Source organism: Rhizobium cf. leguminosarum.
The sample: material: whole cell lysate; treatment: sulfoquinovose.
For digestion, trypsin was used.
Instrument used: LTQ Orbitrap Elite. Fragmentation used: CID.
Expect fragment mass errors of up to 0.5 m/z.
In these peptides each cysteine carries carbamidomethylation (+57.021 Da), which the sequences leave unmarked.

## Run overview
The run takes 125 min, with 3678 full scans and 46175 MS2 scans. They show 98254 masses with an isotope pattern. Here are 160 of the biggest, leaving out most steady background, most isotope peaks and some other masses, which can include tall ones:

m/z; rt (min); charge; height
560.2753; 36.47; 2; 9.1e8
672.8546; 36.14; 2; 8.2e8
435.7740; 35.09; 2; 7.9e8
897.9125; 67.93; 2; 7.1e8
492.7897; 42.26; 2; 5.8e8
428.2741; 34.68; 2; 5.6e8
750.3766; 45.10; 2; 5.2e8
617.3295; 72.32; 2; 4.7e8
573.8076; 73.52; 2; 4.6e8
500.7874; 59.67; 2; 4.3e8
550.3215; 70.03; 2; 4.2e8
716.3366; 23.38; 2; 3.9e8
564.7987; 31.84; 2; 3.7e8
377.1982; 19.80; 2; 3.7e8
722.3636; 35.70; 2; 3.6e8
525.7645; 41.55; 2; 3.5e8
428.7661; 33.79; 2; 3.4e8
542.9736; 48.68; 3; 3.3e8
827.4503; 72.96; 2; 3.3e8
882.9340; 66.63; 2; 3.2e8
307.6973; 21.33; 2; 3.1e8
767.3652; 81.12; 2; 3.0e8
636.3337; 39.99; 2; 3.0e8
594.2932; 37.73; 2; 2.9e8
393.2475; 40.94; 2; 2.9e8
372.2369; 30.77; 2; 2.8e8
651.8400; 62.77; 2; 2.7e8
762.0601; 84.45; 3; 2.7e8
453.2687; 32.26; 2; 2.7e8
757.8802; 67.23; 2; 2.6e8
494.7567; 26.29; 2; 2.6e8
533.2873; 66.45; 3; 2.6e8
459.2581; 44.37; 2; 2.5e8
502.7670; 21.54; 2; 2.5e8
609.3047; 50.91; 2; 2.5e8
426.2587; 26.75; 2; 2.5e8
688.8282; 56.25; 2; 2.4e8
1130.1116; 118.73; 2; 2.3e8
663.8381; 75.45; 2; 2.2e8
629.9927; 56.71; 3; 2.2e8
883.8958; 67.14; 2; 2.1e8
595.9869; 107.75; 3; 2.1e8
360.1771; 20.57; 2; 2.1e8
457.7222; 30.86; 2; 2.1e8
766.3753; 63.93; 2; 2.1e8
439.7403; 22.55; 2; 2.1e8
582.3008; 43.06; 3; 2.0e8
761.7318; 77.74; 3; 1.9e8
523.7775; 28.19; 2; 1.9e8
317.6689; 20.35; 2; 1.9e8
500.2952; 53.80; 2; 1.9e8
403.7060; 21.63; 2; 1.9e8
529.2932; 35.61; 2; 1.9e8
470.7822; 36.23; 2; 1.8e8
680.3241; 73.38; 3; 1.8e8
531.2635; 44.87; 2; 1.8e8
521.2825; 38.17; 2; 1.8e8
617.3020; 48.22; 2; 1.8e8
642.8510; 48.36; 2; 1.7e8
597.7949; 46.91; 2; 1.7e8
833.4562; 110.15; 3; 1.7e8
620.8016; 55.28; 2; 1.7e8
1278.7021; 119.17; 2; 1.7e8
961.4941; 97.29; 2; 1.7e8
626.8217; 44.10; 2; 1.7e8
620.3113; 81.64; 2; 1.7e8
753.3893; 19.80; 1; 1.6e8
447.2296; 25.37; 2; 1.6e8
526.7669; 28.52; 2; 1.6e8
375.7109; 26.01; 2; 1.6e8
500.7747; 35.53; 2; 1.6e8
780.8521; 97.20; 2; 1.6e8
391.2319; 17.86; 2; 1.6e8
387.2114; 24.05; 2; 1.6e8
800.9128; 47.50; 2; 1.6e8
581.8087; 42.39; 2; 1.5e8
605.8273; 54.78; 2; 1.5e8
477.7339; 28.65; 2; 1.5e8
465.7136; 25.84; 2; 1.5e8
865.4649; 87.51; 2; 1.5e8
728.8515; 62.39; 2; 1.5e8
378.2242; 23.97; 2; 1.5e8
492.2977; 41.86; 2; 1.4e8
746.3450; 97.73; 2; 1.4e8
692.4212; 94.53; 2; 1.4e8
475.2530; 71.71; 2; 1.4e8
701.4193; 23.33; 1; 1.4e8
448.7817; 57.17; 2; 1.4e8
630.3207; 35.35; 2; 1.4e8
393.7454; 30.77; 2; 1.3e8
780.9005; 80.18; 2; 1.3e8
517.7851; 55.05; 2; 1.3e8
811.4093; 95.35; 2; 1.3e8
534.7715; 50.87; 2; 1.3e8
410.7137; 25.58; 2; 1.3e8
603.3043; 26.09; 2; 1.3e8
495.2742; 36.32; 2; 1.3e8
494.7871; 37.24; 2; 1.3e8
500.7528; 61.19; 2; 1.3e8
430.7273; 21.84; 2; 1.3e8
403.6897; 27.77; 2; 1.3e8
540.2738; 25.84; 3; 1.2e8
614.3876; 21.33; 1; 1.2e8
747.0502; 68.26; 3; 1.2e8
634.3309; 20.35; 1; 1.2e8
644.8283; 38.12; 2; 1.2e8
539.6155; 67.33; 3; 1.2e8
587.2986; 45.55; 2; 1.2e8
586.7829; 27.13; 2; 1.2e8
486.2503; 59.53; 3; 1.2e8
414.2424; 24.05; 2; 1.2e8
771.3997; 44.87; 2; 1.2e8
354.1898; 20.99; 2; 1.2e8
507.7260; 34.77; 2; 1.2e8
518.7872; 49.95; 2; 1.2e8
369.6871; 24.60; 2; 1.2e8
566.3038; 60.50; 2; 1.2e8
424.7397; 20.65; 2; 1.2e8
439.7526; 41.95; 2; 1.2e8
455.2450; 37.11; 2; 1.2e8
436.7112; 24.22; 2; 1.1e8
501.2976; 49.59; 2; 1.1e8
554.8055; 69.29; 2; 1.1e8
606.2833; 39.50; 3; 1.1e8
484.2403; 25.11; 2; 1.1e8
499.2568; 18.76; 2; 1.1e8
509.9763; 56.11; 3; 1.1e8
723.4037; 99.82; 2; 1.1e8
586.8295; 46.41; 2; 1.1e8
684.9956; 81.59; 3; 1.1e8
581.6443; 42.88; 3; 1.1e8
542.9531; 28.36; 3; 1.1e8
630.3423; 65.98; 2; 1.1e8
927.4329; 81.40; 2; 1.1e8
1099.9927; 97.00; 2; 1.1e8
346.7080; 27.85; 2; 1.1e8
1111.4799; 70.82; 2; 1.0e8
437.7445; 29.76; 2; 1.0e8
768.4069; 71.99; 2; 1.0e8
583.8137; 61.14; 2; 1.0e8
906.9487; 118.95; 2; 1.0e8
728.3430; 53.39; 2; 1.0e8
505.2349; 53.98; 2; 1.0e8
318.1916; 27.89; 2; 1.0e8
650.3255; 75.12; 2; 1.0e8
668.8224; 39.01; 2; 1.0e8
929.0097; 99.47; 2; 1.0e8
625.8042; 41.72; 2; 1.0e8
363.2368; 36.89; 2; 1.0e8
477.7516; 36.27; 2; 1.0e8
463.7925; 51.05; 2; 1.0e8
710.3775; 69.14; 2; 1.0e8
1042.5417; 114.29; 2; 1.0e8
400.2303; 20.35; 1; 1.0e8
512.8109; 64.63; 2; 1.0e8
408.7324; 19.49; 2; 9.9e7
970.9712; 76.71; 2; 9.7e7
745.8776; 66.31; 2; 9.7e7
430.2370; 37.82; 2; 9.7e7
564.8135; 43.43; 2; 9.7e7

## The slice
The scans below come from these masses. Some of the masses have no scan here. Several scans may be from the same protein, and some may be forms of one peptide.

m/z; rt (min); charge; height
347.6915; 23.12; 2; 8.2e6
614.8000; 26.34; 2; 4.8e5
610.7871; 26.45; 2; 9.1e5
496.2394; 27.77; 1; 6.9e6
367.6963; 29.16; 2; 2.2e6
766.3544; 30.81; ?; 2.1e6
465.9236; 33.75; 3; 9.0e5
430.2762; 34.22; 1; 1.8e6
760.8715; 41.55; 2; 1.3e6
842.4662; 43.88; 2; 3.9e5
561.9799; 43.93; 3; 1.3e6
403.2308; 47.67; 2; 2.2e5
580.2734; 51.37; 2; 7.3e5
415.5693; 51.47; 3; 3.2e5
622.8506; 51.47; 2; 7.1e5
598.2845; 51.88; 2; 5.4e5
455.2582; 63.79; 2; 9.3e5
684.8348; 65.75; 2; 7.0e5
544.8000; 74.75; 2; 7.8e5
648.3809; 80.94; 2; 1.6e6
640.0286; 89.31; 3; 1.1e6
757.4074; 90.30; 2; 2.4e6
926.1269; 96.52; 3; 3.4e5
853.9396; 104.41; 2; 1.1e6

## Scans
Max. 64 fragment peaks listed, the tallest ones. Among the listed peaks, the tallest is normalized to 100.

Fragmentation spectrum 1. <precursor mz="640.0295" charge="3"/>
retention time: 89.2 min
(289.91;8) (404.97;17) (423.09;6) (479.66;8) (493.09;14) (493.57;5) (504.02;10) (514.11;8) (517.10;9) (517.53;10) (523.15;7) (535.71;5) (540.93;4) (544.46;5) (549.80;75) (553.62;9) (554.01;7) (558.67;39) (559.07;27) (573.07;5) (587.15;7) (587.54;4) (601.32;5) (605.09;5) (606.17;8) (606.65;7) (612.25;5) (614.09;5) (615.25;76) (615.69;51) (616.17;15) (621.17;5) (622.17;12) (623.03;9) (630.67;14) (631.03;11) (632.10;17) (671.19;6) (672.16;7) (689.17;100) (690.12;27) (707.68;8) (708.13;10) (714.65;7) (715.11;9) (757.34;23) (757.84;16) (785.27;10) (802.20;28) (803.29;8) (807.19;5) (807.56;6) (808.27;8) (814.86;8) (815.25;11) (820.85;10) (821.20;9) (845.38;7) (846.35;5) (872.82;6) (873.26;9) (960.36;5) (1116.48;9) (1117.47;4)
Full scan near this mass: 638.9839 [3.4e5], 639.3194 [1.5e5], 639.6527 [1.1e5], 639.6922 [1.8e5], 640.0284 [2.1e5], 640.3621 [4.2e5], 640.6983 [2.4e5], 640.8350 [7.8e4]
Assignment: AIHTPVLILSALGQVDDR
Assignment confidence: confident
From: DNA-binding response regulator (B5P46_09960, A0A4Q1UBY2, Rhizobium leguminosarum)
Peaks accounted for:
- y6, 689.17
- b12^2+, 615.25
- b11-H2O^2+, 549.80
- b11^2+, 558.67
- y7, 802.20
- y6 isotope, 690.12
- b15^2+, 757.34
- y5, 632.10
- y3, 404.97
- b16^2+, 815.25
- b14^2+, 708.13
- y4, 504.02
- y7-NH3, 785.27
- b11, 1116.48
- y8, 873.26
- b12-H2O^2+, 606.17
- b9^2+, 479.66
- y7 isotope, 803.29
- b10-H2O^2+, 514.11
- y2, 289.91
- b10^2+, 523.15
- y6-NH3, 672.16
- b8, 845.38
- b4, 423.09
- y6-H2O, 671.19
- y5-H2O, 614.09
- y9, 960.36
- b11 isotope, 1117.47

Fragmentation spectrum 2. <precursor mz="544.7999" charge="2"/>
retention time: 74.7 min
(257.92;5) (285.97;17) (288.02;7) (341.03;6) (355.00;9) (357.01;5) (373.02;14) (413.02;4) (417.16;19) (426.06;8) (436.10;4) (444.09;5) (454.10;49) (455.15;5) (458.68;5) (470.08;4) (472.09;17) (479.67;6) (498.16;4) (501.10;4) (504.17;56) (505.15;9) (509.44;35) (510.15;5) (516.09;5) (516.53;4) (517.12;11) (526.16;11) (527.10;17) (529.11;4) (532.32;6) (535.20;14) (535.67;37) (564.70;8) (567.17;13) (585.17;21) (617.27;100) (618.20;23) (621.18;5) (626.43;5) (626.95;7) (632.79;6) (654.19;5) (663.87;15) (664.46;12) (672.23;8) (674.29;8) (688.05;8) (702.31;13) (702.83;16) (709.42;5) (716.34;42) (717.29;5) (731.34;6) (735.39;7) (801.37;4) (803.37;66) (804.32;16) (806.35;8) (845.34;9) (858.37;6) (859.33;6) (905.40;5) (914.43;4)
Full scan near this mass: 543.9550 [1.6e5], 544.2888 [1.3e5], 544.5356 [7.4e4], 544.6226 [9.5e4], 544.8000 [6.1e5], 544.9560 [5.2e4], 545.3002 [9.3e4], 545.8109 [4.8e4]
Assignment: DGLSVISELR
Assignment confidence: confident
From: DNA-binding response regulator (B5P46_09960, A0A4Q1UBY2, Rhizobium leguminosarum)
Peaks accounted for:
- y5, 617.27
- y7, 803.37
- y4, 504.17
- b5-H2O, 454.10
- y6, 716.34
- precursor-H2O^2+, 535.67
- y5 isotope, 618.20
- b6, 585.17
- y3, 417.16
- b3, 285.97
- b5, 472.09
- y7 isotope, 804.32
- b4, 373.02
- b6-H2O, 567.17
- b4-H2O, 355.00
- y4 isotope, 505.15
- b7, 672.23
- y2, 288.02
- y8^2+, 458.68
- b5-H2O isotope, 455.15
- y6 isotope, 717.29
- b7-H2O, 654.19
- b9, 914.43
- b8, 801.37

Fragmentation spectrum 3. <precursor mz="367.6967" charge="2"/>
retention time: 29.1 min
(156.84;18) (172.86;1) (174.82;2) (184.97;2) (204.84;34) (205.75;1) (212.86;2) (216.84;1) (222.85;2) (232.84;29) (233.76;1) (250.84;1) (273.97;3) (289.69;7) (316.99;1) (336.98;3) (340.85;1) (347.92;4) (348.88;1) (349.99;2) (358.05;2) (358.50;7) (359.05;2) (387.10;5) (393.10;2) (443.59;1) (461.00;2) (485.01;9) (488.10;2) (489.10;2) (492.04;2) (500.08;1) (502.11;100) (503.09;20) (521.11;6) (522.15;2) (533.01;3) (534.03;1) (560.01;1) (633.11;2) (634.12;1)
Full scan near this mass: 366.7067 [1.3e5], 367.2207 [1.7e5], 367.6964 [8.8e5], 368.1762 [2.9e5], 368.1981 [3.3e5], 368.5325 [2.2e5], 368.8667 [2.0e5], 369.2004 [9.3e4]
Assignment: no peptide assigned

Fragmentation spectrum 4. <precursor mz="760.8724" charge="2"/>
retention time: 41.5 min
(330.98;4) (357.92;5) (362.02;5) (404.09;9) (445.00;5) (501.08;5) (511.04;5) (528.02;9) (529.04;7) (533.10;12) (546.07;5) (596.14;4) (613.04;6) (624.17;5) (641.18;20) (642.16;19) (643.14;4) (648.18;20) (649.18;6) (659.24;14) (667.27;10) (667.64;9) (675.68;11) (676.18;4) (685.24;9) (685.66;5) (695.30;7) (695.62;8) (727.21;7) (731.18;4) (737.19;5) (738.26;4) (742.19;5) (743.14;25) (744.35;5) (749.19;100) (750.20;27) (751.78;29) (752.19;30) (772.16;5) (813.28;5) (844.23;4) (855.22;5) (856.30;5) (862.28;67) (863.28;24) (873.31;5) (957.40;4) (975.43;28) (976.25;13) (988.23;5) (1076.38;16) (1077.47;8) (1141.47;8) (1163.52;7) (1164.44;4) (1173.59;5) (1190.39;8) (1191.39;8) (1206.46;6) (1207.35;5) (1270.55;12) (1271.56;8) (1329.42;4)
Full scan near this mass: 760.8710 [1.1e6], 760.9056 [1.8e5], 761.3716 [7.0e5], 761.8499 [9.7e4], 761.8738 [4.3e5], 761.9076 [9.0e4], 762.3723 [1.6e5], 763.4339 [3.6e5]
Assignment: IGCNTLITDESAAR
Assignment confidence: confident
From: Winged helix-turn-helix transcriptional regulator (GR257_16880, A0A7K3VH67, Rhizobium leguminosarum)
Peaks accounted for:
- y7, 749.19
- y8, 862.28
- precursor-H2O^2+, 752.19
- y9, 975.43
- y7 isotope, 750.20
- y8 isotope, 863.28
- b6-H2O, 641.18
- y6, 648.18
- y10, 1076.38
- b6, 659.24
- y9 isotope, 976.25
- y5, 533.10
- y12^2+, 675.68
- y4, 404.09
- b5-H2O, 528.02
- y11, 1190.39
- y10 isotope, 1077.47
- y6 isotope, 649.18
- b8, 873.31
- b8-NH3, 856.30
- b7, 772.16
- b5, 546.07
- b9, 988.23
- b8-H2O, 855.22
- b4, 445.00
- y9-H2O, 957.40
- b13-NH3, 1329.42
- y7-H2O, 731.18
- b3, 330.98
- y8-H2O, 844.23

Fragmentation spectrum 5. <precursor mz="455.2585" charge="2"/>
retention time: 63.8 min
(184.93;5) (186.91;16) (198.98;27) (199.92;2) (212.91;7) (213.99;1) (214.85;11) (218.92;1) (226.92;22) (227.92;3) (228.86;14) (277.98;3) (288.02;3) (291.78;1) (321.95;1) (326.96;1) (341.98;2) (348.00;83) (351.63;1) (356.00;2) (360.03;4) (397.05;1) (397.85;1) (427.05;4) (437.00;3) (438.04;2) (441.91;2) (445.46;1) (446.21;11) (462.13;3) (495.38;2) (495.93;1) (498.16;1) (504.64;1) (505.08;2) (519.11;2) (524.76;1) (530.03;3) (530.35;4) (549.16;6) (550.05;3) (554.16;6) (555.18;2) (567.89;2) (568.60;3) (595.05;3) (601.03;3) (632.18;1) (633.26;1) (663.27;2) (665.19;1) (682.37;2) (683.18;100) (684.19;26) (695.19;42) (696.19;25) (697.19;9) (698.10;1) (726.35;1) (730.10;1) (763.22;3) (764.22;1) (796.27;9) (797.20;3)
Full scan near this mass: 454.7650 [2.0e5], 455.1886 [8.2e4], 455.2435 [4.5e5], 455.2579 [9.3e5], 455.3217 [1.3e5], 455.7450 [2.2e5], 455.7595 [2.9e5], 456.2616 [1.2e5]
Assignment: LLEYLMK
Assignment confidence: fairly confident
From: DNA-binding response regulator (B5P46_09960, A0A4Q1UBY2, Rhizobium leguminosarum)
Peaks accounted for:
- y5, 683.18
- a2, 198.98
- y5 isotope, 684.19
- b2, 226.92
- precursor-H2O^2+, 446.21
- y6, 796.27
- y4, 554.16
- y2, 277.98
- y6 isotope, 797.20
- b6, 763.22
- y4 isotope, 555.18
- b6 isotope, 764.22

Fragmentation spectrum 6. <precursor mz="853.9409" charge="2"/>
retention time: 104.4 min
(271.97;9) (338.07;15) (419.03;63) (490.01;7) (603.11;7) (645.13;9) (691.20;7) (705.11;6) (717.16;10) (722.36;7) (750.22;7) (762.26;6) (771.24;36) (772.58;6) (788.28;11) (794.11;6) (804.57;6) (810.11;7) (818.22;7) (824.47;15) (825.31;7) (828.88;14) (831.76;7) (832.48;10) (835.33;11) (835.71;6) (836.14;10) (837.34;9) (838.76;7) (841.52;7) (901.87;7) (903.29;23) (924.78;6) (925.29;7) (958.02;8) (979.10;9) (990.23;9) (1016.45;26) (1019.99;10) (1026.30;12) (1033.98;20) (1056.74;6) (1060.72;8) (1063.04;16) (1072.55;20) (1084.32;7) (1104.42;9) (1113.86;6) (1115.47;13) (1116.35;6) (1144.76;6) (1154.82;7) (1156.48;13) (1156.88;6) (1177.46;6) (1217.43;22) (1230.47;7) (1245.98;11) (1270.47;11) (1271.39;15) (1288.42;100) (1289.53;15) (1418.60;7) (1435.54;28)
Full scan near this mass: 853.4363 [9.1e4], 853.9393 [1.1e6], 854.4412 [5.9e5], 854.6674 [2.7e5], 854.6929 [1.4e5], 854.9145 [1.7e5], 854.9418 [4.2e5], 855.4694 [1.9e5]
Assignment: EISDFVLDANLAFPR
Assignment confidence: confident
From: Alpha/beta hydrolase family protein (DLJ82_7521, A0A2Z4YRK9, Rhizobium leguminosarum)
Peaks accounted for:
- b12, 1288.42
- y3, 419.03
- y7-NH3, 771.24
- b13, 1435.54
- y9, 1016.45
- y8, 903.29
- b11, 1217.43
- b12 isotope, 1289.53
- b12-NH3, 1271.39
- y10, 1115.47
- y7, 788.28
- b12-H2O, 1270.47
- y6, 717.16
- b10, 1104.42
- y2, 271.97
- b9, 990.23
- b6, 691.20
- y5, 603.11
- b13-NH3, 1418.60
- y4, 490.01
- y10 isotope, 1116.35

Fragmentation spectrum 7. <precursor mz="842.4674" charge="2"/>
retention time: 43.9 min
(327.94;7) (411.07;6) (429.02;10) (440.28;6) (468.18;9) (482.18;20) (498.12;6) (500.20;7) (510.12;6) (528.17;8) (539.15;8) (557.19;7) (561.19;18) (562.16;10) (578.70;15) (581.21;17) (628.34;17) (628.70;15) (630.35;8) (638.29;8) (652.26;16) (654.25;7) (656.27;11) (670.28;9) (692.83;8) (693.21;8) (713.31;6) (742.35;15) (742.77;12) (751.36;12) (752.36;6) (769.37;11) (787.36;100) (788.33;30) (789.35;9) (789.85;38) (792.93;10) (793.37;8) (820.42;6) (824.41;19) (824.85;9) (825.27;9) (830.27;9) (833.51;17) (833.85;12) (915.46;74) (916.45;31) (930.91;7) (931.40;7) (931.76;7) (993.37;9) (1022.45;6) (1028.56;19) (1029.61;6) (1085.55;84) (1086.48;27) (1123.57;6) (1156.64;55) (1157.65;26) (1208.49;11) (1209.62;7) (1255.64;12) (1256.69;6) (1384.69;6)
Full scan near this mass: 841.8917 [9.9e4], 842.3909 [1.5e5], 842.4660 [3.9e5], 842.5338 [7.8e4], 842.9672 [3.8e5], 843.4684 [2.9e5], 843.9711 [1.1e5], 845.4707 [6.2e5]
Assignment: VTVEVAGIKPETGVER
Assignment confidence: confident
From: Ribonuclease 3 (rnc, B5ZW73, Rhizobium leguminosarum)
Peaks accounted for:
- y7, 787.36
- y10, 1085.55
- y8, 915.46
- y11, 1156.64
- y8 isotope, 916.45
- y7 isotope, 788.33
- y10 isotope, 1086.48
- y11 isotope, 1157.65
- y9, 1028.56
- y5, 561.19
- precursor-H2O^2+, 833.51
- b6-H2O, 581.21
- a7 or y12^2+, 628.34
- y14^2+, 742.35
- y11^2+, 578.70
- y12, 1255.64
- b8-H2O, 751.36
- b8, 769.37
- b7, 656.27
- y15^2+, 792.93
- y13^2+, 692.83
- b7-H2O, 638.29
- b5, 528.17
- a5, 500.20
- y9 isotope, 1029.61
- b4-H2O, 411.07
- y12 isotope, 1256.69
- y13, 1384.69
- b5-H2O, 510.12
- b11, 1123.57
- b8-H2O isotope, 752.36

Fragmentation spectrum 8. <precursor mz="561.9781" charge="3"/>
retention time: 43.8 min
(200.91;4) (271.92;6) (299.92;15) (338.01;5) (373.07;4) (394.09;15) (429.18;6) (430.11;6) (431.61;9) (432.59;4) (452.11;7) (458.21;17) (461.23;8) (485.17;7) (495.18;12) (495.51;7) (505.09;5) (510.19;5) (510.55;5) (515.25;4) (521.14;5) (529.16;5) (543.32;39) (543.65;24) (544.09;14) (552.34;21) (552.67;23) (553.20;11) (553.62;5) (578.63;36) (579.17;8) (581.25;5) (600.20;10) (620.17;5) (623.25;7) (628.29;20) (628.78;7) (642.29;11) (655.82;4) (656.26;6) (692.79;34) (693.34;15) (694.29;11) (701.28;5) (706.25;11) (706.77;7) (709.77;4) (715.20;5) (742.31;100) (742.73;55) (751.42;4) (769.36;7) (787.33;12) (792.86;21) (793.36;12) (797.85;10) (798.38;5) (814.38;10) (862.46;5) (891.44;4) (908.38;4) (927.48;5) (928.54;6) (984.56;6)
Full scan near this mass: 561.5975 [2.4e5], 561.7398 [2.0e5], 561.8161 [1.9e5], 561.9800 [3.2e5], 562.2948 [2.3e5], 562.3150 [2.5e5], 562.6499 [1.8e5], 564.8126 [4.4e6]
Same neutral mass as scan 7, at another charge and at about the same time. Shared peaks include that scan's b7, y7, y11^2+, y13^2+, y14^2+ and y15^2+.
Assignment: VTVEVAGIKPETGVER
Assignment confidence: confident
From: Ribonuclease 3 (rnc, B5ZW73, Rhizobium leguminosarum)
Peaks accounted for:
- y14^2+, 742.31
- y10^2+, 543.32
- y11^2+, 578.63
- y13^2+, 692.79
- y15^2+, 792.86
- y12^2+ or a7, 628.29
- y8^2+, 458.21
- y7, 787.33
- b7, 656.26
- b4, 429.18
- b8-H2O, 751.42

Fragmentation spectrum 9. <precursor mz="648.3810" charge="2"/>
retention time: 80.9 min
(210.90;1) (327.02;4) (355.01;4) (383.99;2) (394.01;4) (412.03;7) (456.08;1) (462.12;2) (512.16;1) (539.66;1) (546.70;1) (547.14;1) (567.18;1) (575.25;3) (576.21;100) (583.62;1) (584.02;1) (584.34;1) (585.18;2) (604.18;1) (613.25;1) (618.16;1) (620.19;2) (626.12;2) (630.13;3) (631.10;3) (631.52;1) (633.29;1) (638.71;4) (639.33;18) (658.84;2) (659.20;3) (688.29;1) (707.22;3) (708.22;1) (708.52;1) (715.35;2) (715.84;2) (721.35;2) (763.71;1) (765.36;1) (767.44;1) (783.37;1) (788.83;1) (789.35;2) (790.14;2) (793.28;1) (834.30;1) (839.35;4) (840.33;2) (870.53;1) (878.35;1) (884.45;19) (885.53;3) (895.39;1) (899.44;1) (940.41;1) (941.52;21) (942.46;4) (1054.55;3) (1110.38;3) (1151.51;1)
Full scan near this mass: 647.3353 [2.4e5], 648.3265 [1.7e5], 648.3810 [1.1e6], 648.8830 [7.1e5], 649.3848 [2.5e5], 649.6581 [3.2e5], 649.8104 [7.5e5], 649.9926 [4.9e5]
Assignment: GSPIGPVLLDSIK
Assignment confidence: tentative
Lower-ranked matches: GSPLGPVLLDSIK, tentative
These differ only by I and L, which have the same mass.
From: Amino acid ABC transporter (A4A59_15265, A0A154IKI6, Rhizobium leguminosarum)
Fragments explained for the first candidate:
- y11^2+, 576.21
- y9, 941.52
- y8, 884.45
- precursor-H2O^2+, 639.33
- b5, 412.03
- y9 isotope, 942.46
- a4, 327.02
- b4, 355.01
- y8 isotope, 885.53
- y5, 575.25
- y10, 1054.55

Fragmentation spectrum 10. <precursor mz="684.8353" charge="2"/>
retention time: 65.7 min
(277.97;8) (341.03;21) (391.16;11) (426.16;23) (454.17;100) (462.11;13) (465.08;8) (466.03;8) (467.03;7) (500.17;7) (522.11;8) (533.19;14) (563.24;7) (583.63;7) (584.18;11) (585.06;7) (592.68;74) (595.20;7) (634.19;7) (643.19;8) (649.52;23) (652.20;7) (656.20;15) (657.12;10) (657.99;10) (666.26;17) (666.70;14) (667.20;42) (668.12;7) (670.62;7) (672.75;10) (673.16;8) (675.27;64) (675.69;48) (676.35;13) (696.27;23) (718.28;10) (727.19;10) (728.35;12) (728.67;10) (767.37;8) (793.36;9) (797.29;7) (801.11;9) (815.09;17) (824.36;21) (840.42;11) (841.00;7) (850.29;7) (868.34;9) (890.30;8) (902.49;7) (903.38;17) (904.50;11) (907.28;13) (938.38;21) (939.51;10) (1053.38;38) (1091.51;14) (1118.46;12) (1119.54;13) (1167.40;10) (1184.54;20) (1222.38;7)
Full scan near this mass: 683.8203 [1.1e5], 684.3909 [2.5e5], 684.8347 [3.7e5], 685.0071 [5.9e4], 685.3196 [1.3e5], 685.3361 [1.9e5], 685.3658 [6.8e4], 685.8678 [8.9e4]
Assignment: ALMDNGAYAAIMK
Assignment confidence: confident
From: Amino acid ABC transporter (A4A59_15265, A0A154IKI6, Rhizobium leguminosarum)
Peaks accounted for:
- y11^2+, 592.68
- precursor-H2O^2+, 675.69
- y10, 1053.38
- y6, 696.27
- y12^2+, 649.52
- y8, 824.36
- y9, 938.38
- y11, 1184.54
- b7-NH3, 656.20
- b11, 1091.51
- y5, 533.19
- y4, 462.11
- b9, 907.28
- b6-H2O, 584.18
- y3, 391.16
- y9 isotope, 939.51
- y11-NH3, 1167.40
- b7, 673.16
- y7, 767.37
- y2, 277.97
- b9-NH3, 890.30
- y11-H2O^2+, 583.63
- b12, 1222.38

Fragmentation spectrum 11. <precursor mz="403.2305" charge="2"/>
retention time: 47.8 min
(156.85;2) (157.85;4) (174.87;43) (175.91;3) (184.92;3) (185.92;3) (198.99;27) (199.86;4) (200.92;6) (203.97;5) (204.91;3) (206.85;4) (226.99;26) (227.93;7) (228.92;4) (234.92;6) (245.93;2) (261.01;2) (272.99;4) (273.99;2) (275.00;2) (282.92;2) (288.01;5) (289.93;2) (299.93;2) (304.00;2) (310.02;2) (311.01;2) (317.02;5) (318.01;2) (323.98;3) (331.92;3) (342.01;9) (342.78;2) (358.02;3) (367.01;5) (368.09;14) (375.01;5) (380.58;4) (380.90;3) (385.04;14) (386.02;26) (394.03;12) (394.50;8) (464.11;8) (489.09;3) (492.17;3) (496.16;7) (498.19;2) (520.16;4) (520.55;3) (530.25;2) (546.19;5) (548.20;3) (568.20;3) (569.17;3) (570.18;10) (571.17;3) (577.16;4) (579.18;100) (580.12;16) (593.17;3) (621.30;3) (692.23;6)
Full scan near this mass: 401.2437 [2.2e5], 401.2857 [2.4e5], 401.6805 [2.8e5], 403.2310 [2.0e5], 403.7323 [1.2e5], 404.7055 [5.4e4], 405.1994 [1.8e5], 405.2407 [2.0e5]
Assignment: LLDFAAR
Assignment confidence: leaning
From: DNA-binding IclR family transcriptional regulator (GGI64_002356, A0A7Z0DYJ5, Rhizobium leguminosarum), if the peptide is right
Peaks accounted for:
- y5, 579.18
- y1, 174.87
- a2, 198.99
- b2, 226.99
- y5 isotope, 580.12
- precursor-H2O^2+, 394.03
- b3, 342.01
- y4, 464.11
- y6, 692.23
- y3, 317.02
- b3-H2O, 323.98
- b4, 489.09
- y2, 245.93

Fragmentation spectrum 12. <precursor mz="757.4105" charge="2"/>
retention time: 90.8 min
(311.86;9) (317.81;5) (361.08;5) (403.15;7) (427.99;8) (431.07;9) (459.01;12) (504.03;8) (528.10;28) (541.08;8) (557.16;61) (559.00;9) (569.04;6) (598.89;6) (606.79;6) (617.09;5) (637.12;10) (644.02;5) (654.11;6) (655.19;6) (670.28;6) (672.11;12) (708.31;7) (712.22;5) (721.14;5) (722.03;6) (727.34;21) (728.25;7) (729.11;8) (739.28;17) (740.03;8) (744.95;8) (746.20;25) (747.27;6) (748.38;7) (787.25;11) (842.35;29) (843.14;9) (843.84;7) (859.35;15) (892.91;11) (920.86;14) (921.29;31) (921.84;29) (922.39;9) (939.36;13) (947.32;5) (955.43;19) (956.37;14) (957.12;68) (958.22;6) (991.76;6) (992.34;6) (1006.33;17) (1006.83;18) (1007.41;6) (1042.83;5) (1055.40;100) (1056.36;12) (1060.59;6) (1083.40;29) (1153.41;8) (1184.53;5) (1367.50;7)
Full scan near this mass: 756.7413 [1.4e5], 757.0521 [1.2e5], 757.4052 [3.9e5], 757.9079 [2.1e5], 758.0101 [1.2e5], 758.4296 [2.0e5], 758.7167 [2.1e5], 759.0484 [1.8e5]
Assignment: ESLEPVIELTDLR
Assignment confidence: confident
From: Alpha/beta hydrolase family protein (DLJ82_7521, A0A2Z4YRK9, Rhizobium leguminosarum)
Peaks accounted for:
- y9, 1055.40
- y7-NH3, 842.35
- a10, 1083.40
- a5 or y9^2+, 528.10
- y6, 746.20
- y7, 859.35
- y9 isotope, 1056.36
- b4, 459.01
- b6-H2O, 637.12
- b3-H2O, 311.86
- a4, 431.07
- y4, 504.03
- y6-NH3, 729.11
- y3, 403.15
- y12-NH3, 1367.50
- precursor-H2O^2+, 748.38
- b6, 655.19
- y6 isotope, 747.27
- b9-H2O, 992.34
- y5, 617.09
- y10, 1184.53

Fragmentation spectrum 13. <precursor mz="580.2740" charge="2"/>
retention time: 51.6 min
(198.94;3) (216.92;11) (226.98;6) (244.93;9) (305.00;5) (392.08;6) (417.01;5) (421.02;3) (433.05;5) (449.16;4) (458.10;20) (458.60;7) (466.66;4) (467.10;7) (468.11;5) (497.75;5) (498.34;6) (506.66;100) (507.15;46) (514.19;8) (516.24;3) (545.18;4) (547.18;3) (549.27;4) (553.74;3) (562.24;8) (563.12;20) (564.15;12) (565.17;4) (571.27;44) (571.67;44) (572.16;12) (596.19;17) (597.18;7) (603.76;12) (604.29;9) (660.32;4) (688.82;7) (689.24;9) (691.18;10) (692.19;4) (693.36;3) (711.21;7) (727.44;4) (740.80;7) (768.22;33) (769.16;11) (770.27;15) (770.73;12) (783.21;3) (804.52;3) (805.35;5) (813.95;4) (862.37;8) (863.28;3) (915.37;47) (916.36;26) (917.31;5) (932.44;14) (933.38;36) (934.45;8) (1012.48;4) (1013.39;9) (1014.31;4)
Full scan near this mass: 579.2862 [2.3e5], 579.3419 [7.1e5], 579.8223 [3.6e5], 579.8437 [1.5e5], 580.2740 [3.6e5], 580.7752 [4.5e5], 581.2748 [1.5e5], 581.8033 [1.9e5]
Assignment: FPFGDYGTQK
Assignment confidence: confident
From: Epimerase (CUJ84_Chr001678, A0A2K9Z1T9, Rhizobium leguminosarum)
Peaks accounted for:
- y9^2+, 506.66
- y8, 915.37
- precursor-H2O^2+, 571.27
- y7, 768.22
- y8 isotope, 916.36
- y8^2+, 458.10
- y5, 596.19
- a2, 216.92
- y7 isotope, 769.16
- b2, 244.93
- b9, 1013.39
- y5 isotope, 597.18
- y6, 711.21
- b2-H2O, 226.98
- b3, 392.08
- y4, 433.05
- b4, 449.16
- b9 isotope, 1014.31
- y9, 1012.48

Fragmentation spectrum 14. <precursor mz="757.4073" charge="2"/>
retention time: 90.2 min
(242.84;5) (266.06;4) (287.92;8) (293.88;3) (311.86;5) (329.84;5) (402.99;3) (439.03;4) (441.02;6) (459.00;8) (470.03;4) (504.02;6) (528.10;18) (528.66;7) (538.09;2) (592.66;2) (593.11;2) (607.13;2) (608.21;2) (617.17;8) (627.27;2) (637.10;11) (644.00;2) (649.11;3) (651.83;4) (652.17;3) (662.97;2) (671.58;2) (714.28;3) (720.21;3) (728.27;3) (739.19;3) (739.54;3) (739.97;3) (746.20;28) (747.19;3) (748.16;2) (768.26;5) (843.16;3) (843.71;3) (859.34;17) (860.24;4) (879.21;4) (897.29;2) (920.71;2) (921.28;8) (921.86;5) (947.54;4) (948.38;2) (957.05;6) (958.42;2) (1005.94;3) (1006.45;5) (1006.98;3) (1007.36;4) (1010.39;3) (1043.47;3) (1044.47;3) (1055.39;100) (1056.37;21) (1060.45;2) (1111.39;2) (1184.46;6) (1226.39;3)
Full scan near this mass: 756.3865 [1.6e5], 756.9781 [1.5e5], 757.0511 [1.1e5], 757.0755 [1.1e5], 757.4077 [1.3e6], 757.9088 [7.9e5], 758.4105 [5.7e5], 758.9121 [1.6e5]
The same precursor as scan 12. Recurring here: that scan's b4, y3, y4, y5, y6, y7, y9 and y10.
Assignment: ESLEPVIELTDLR
Assignment confidence: confident
From: Alpha/beta hydrolase family protein (DLJ82_7521, A0A2Z4YRK9, Rhizobium leguminosarum)
Peaks accounted for:
- y9, 1055.39
- y6, 746.20
- y9 isotope, 1056.37
- a5 or y9^2+, 528.10
- y7, 859.34
- b6-H2O, 637.10
- b4, 459.00
- y5, 617.17
- y2, 287.92
- y4, 504.02
- b4-H2O, 441.02
- y10, 1184.46
- b7, 768.26
- b8-H2O, 879.21
- y7 isotope, 860.24
- y6 isotope, 747.19
- b9, 1010.39
- y3, 402.99
- y6-H2O, 728.27
- b11, 1226.39
- b8, 897.29
- b5-H2O, 538.09
- y10^2+, 592.66
- y8, 958.42
- b10, 1111.39

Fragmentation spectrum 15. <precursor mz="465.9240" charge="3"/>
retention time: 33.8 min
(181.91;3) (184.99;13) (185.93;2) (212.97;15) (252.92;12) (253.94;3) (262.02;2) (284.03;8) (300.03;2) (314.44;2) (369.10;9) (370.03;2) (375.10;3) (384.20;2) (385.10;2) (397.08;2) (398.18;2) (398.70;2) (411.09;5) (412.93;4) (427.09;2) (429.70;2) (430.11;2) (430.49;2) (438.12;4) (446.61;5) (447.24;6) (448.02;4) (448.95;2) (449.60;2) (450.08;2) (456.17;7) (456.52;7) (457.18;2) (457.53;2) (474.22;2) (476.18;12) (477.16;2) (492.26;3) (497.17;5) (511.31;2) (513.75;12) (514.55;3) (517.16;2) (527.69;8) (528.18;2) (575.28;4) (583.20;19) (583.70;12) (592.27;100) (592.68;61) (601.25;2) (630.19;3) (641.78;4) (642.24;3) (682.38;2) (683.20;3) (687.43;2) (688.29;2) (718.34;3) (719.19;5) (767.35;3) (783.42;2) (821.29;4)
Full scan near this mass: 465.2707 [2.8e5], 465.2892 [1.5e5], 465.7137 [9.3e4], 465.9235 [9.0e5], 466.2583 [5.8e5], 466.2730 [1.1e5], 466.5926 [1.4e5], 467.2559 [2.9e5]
Assignment: LVEAGHDVVTISR
Assignment confidence: confident
From: Epimerase (CUJ84_Chr001678, A0A2K9Z1T9, Rhizobium leguminosarum)
Peaks accounted for:
- y11^2+, 592.27
- y11-H2O^2+, 583.20
- b2, 212.97
- a2, 184.99
- y4, 476.18
- y10^2+, 527.69
- b8^2+, 411.09
- y12^2+, 641.78
- b8, 821.29
- y5, 575.28
- y9^2+, 492.26
- y3, 375.10
- b10^2+, 511.31
- y4 isotope, 477.16

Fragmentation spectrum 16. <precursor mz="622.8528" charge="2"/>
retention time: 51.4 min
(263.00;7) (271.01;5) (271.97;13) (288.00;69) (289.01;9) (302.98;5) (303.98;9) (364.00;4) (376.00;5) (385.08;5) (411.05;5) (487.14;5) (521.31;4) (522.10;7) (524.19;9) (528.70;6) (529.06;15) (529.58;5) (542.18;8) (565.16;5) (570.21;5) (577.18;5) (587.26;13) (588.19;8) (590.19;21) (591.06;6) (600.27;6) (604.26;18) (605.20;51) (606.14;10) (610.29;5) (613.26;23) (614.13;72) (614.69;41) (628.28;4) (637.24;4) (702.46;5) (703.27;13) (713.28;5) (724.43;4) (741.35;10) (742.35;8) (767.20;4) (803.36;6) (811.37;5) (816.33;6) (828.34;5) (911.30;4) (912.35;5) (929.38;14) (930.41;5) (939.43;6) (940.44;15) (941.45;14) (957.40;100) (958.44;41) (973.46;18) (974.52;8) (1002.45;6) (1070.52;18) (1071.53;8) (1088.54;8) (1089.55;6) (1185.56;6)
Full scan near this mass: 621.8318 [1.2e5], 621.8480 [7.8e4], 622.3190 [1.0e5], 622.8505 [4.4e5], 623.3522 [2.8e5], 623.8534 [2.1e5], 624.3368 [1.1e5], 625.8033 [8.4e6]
Relative to scan 2, the neutral mass is about 156.11 Da heavier. Shared peaks include scan 2's y2 and y7. Shifted by that mass: that scan's b4 to 529.06 (b5 here), b5 to 628.28 (b6 here), b6 to 741.35 (b7 here), b7 to 828.34 (b8 here), b8 to 957.40 (b9 here).
Assignment: RDGLSVISELR
Assignment confidence: confident
From: DNA-binding response regulator (B5P46_09960, A0A4Q1UBY2, Rhizobium leguminosarum)
Peaks accounted for:
- b9, 957.40
- precursor-H2O^2+, 614.13
- y2, 288.00
- precursor-NH3^2+, 614.69
- b9 isotope, 958.44
- b10, 1070.52
- y9, 973.46
- b9-NH3, 940.44
- b5, 529.06
- a9, 929.38
- b2, 271.97
- b7, 741.35
- y10, 1088.54
- y9 isotope, 974.52
- y7, 803.36
- y10 isotope, 1089.55
- b9-H2O, 939.43
- b8, 828.34
- b8-NH3, 811.37
- y2-NH3, 271.01
- b6-H2O, 610.29
- b7-NH3, 724.43
- b6, 628.28

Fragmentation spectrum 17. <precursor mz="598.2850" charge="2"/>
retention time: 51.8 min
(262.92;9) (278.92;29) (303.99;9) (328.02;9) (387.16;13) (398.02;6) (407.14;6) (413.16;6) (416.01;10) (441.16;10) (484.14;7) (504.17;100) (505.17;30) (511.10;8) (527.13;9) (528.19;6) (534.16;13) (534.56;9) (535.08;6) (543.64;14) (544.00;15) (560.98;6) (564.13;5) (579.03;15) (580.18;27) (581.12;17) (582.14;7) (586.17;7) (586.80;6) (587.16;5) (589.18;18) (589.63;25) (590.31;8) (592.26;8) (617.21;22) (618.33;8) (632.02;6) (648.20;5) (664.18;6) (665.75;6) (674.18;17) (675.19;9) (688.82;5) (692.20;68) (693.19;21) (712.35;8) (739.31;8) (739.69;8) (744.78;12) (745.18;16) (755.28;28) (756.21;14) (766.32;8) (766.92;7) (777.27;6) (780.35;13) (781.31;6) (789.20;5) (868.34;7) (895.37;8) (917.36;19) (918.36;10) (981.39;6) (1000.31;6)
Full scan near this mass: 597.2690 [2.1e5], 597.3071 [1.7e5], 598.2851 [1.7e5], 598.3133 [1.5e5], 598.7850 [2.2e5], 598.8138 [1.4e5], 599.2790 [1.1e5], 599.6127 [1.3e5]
Assignment: AGGDDYLPKPY
Assignment confidence: confident
From: DNA-binding response regulator (B5P46_09960, A0A4Q1UBY2, Rhizobium leguminosarum)
Peaks accounted for:
- y4, 504.17
- b7, 692.20
- y4 isotope, 505.17
- y2, 278.92
- y5, 617.21
- b7 isotope, 693.19
- b9, 917.36
- precursor-H2O^2+, 589.18
- b7-H2O, 674.18
- b6, 579.03
- y6, 780.35
- y9^2+, 534.16
- b9 isotope, 918.36
- b5, 416.01
- b7-H2O isotope, 675.19
- y5 isotope, 618.33
- y7, 895.37
- b5-H2O, 398.02
- y3, 407.14
- y6 isotope, 781.31
- a7, 664.18
- b8, 789.20

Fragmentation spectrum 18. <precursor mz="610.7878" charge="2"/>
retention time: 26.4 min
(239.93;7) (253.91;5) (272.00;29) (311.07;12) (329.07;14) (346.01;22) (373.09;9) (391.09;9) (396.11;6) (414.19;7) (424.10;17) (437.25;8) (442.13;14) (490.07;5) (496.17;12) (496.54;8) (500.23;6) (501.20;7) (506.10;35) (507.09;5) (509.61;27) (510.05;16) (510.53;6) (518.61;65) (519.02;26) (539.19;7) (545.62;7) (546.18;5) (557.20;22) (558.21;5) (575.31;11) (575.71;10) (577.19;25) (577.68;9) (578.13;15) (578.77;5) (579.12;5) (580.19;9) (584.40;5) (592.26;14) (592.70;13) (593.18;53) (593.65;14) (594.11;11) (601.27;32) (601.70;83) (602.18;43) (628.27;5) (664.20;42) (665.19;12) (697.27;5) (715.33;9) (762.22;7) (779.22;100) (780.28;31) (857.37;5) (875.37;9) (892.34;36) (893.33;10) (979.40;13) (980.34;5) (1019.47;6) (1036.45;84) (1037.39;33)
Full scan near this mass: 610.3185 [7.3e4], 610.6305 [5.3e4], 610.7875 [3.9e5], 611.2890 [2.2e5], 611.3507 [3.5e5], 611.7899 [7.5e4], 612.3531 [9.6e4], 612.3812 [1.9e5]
Assignment: AIGSLDSACGNR
Assignment confidence: confident
From: Amino acid ABC transporter (A4A59_15265, A0A154IKI6, Rhizobium leguminosarum)
Peaks accounted for:
- y7, 779.22
- y10, 1036.45
- precursor-H2O^2+, 601.70
- y10^2+, 518.61
- y6, 664.20
- y8, 892.34
- y4, 506.10
- y10 isotope, 1037.39
- y7 isotope, 780.28
- y2-NH3, 272.00
- y5, 577.19
- b6, 557.20
- y3, 346.01
- b5-H2O, 424.10
- b5, 442.13
- b4, 329.07
- y9, 979.40
- b4-H2O, 311.07
- y6 isotope, 665.19
- y11^2+, 575.31
- y8 isotope, 893.33
- b9, 875.37
- b8, 715.33
- a5, 414.19
- y7-NH3, 762.22
- b6-H2O, 539.19
- y4 isotope, 507.09
- b6 isotope, 558.21
- b9-H2O, 857.37
- y9 isotope, 980.34
- y9^2+, 490.07
- b8-H2O, 697.27

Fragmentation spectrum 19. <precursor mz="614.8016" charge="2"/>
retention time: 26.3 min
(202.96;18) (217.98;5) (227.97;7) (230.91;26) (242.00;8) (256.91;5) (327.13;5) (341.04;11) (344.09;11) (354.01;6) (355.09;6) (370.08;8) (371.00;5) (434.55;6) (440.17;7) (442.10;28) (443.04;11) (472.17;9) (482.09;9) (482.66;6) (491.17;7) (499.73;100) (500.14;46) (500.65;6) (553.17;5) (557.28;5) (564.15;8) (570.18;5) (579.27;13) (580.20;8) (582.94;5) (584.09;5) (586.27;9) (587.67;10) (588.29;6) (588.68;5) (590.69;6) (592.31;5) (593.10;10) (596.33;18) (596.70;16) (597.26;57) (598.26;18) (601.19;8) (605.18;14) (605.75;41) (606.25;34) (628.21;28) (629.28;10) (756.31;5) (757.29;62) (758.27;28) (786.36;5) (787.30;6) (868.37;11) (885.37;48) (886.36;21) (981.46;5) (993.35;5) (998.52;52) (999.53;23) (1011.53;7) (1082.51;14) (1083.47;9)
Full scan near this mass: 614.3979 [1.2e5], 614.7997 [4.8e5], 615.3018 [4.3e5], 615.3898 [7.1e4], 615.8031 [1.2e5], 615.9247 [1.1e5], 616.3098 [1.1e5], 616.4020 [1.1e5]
Assignment: TELQEWSHAK
Assignment confidence: confident
From: Ribonuclease 3 (rnc, B5ZW73, Rhizobium leguminosarum)
Peaks accounted for:
- y8^2+, 499.73
- y6, 757.29
- y8, 998.52
- y7, 885.37
- precursor-H2O^2+, 605.75
- y5, 628.21
- y6 isotope, 758.27
- y4, 442.10
- b2, 230.91
- y8 isotope, 999.53
- y7 isotope, 886.36
- a2, 202.96
- b9, 1082.51
- y4 isotope, 443.04
- b3, 344.09
- y7-NH3, 868.37
- y5 isotope, 629.28
- b9 isotope, 1083.47
- b4, 472.17
- b5, 601.19
- b8, 1011.53
- b6, 787.30
- y2, 217.98
- b8-H2O, 993.35
- y8-NH3, 981.46

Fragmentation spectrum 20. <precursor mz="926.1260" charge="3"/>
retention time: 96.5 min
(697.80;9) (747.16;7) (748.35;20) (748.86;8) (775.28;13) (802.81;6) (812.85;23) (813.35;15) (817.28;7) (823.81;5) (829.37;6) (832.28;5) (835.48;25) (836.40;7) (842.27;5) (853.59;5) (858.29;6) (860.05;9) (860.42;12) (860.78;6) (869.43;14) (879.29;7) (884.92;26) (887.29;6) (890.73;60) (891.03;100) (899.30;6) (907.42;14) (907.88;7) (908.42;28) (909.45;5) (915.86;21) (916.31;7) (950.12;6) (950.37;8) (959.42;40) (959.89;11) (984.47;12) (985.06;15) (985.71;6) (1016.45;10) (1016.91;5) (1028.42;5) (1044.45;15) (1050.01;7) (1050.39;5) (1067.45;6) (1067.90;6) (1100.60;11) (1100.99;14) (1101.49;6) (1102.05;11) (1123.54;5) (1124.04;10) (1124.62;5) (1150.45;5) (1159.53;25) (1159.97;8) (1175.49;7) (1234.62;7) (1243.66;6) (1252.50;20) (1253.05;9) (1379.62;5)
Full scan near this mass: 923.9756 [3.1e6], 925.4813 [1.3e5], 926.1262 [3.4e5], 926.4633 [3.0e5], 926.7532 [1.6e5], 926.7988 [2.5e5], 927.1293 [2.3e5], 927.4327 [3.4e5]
Assignment: unassigned

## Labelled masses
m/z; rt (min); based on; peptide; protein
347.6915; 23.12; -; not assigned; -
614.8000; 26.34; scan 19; TELQEWSHAK; rnc
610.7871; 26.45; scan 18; AIGSLDSACGNR; Amino acid ABC transporter (A0A154IKI6)
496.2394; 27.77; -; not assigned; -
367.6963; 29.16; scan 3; not assigned; -
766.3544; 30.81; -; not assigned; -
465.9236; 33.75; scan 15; LVEAGHDVVTISR; Epimerase (A0A2K9Z1T9)
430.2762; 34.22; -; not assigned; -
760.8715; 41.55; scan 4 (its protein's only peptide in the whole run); IGCNTLITDESAAR; Winged helix-turn-helix transcriptional regulator (A0A7K3VH67) (rests on one peptide)
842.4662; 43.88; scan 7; VTVEVAGIKPETGVER; rnc
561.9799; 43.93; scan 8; VTVEVAGIKPETGVER; rnc
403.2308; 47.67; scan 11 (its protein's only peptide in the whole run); LLDFAAR (uncertain); DNA-binding IclR family transcriptional regulator (A0A7Z0DYJ5), if the peptide is right (rests on one peptide)
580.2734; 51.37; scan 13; FPFGDYGTQK; Epimerase (A0A2K9Z1T9)
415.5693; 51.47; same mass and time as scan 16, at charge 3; RDGLSVISELR; DNA-binding response regulator (A0A4Q1UBY2)
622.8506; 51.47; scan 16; RDGLSVISELR; DNA-binding response regulator (A0A4Q1UBY2)
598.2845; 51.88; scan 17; AGGDDYLPKPY; DNA-binding response regulator (A0A4Q1UBY2)
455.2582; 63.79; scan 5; LLEYLMK; DNA-binding response regulator (A0A4Q1UBY2)
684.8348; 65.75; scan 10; ALMDNGAYAAIMK; Amino acid ABC transporter (A0A154IKI6)
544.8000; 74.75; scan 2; DGLSVISELR; DNA-binding response regulator (A0A4Q1UBY2)
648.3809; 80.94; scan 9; GSPIGPVLLDSIK (I or L uncertain); Amino acid ABC transporter (A0A154IKI6)
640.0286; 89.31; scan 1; AIHTPVLILSALGQVDDR; DNA-binding response regulator (A0A4Q1UBY2)
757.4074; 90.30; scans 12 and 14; ESLEPVIELTDLR; Alpha/beta hydrolase family protein (A0A2Z4YRK9)
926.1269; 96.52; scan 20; not assigned; -
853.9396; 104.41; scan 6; EISDFVLDANLAFPR; Alpha/beta hydrolase family protein (A0A2Z4YRK9)

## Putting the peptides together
- Scans 1, 2, 5, 16 and 17: 5 peptides of DNA-binding response regulator (B5P46_09960, A0A4Q1UBY2, Rhizobium leguminosarum). These scans cover residues 80-90, 93-110, 116-126 and 181-187 of its 248 residues.
- Scans 6, 12 and 14: 2 peptides of Alpha/beta hydrolase family protein (DLJ82_7521, A0A2Z4YRK9, Rhizobium leguminosarum). These scans cover residues 22-36 and 238-250 of its 345 residues.
- Scans 7, 8 and 19: 2 peptides of Ribonuclease 3 (rnc, B5ZW73, Rhizobium leguminosarum). These scans cover residues 165-174 and 197-212 of its 239 residues.
- Scans 9, 10 and 18: 3 peptides of Amino acid ABC transporter (A4A59_15265, A0A154IKI6, Rhizobium leguminosarum). These scans cover residues 146-157 and 249-274 of its 296 residues.
- Scans 13 and 15: 2 peptides of Epimerase (CUJ84_Chr001678, A0A2K9Z1T9, Rhizobium leguminosarum). These scans cover residues 21-33 and 125-134 of its 318 residues.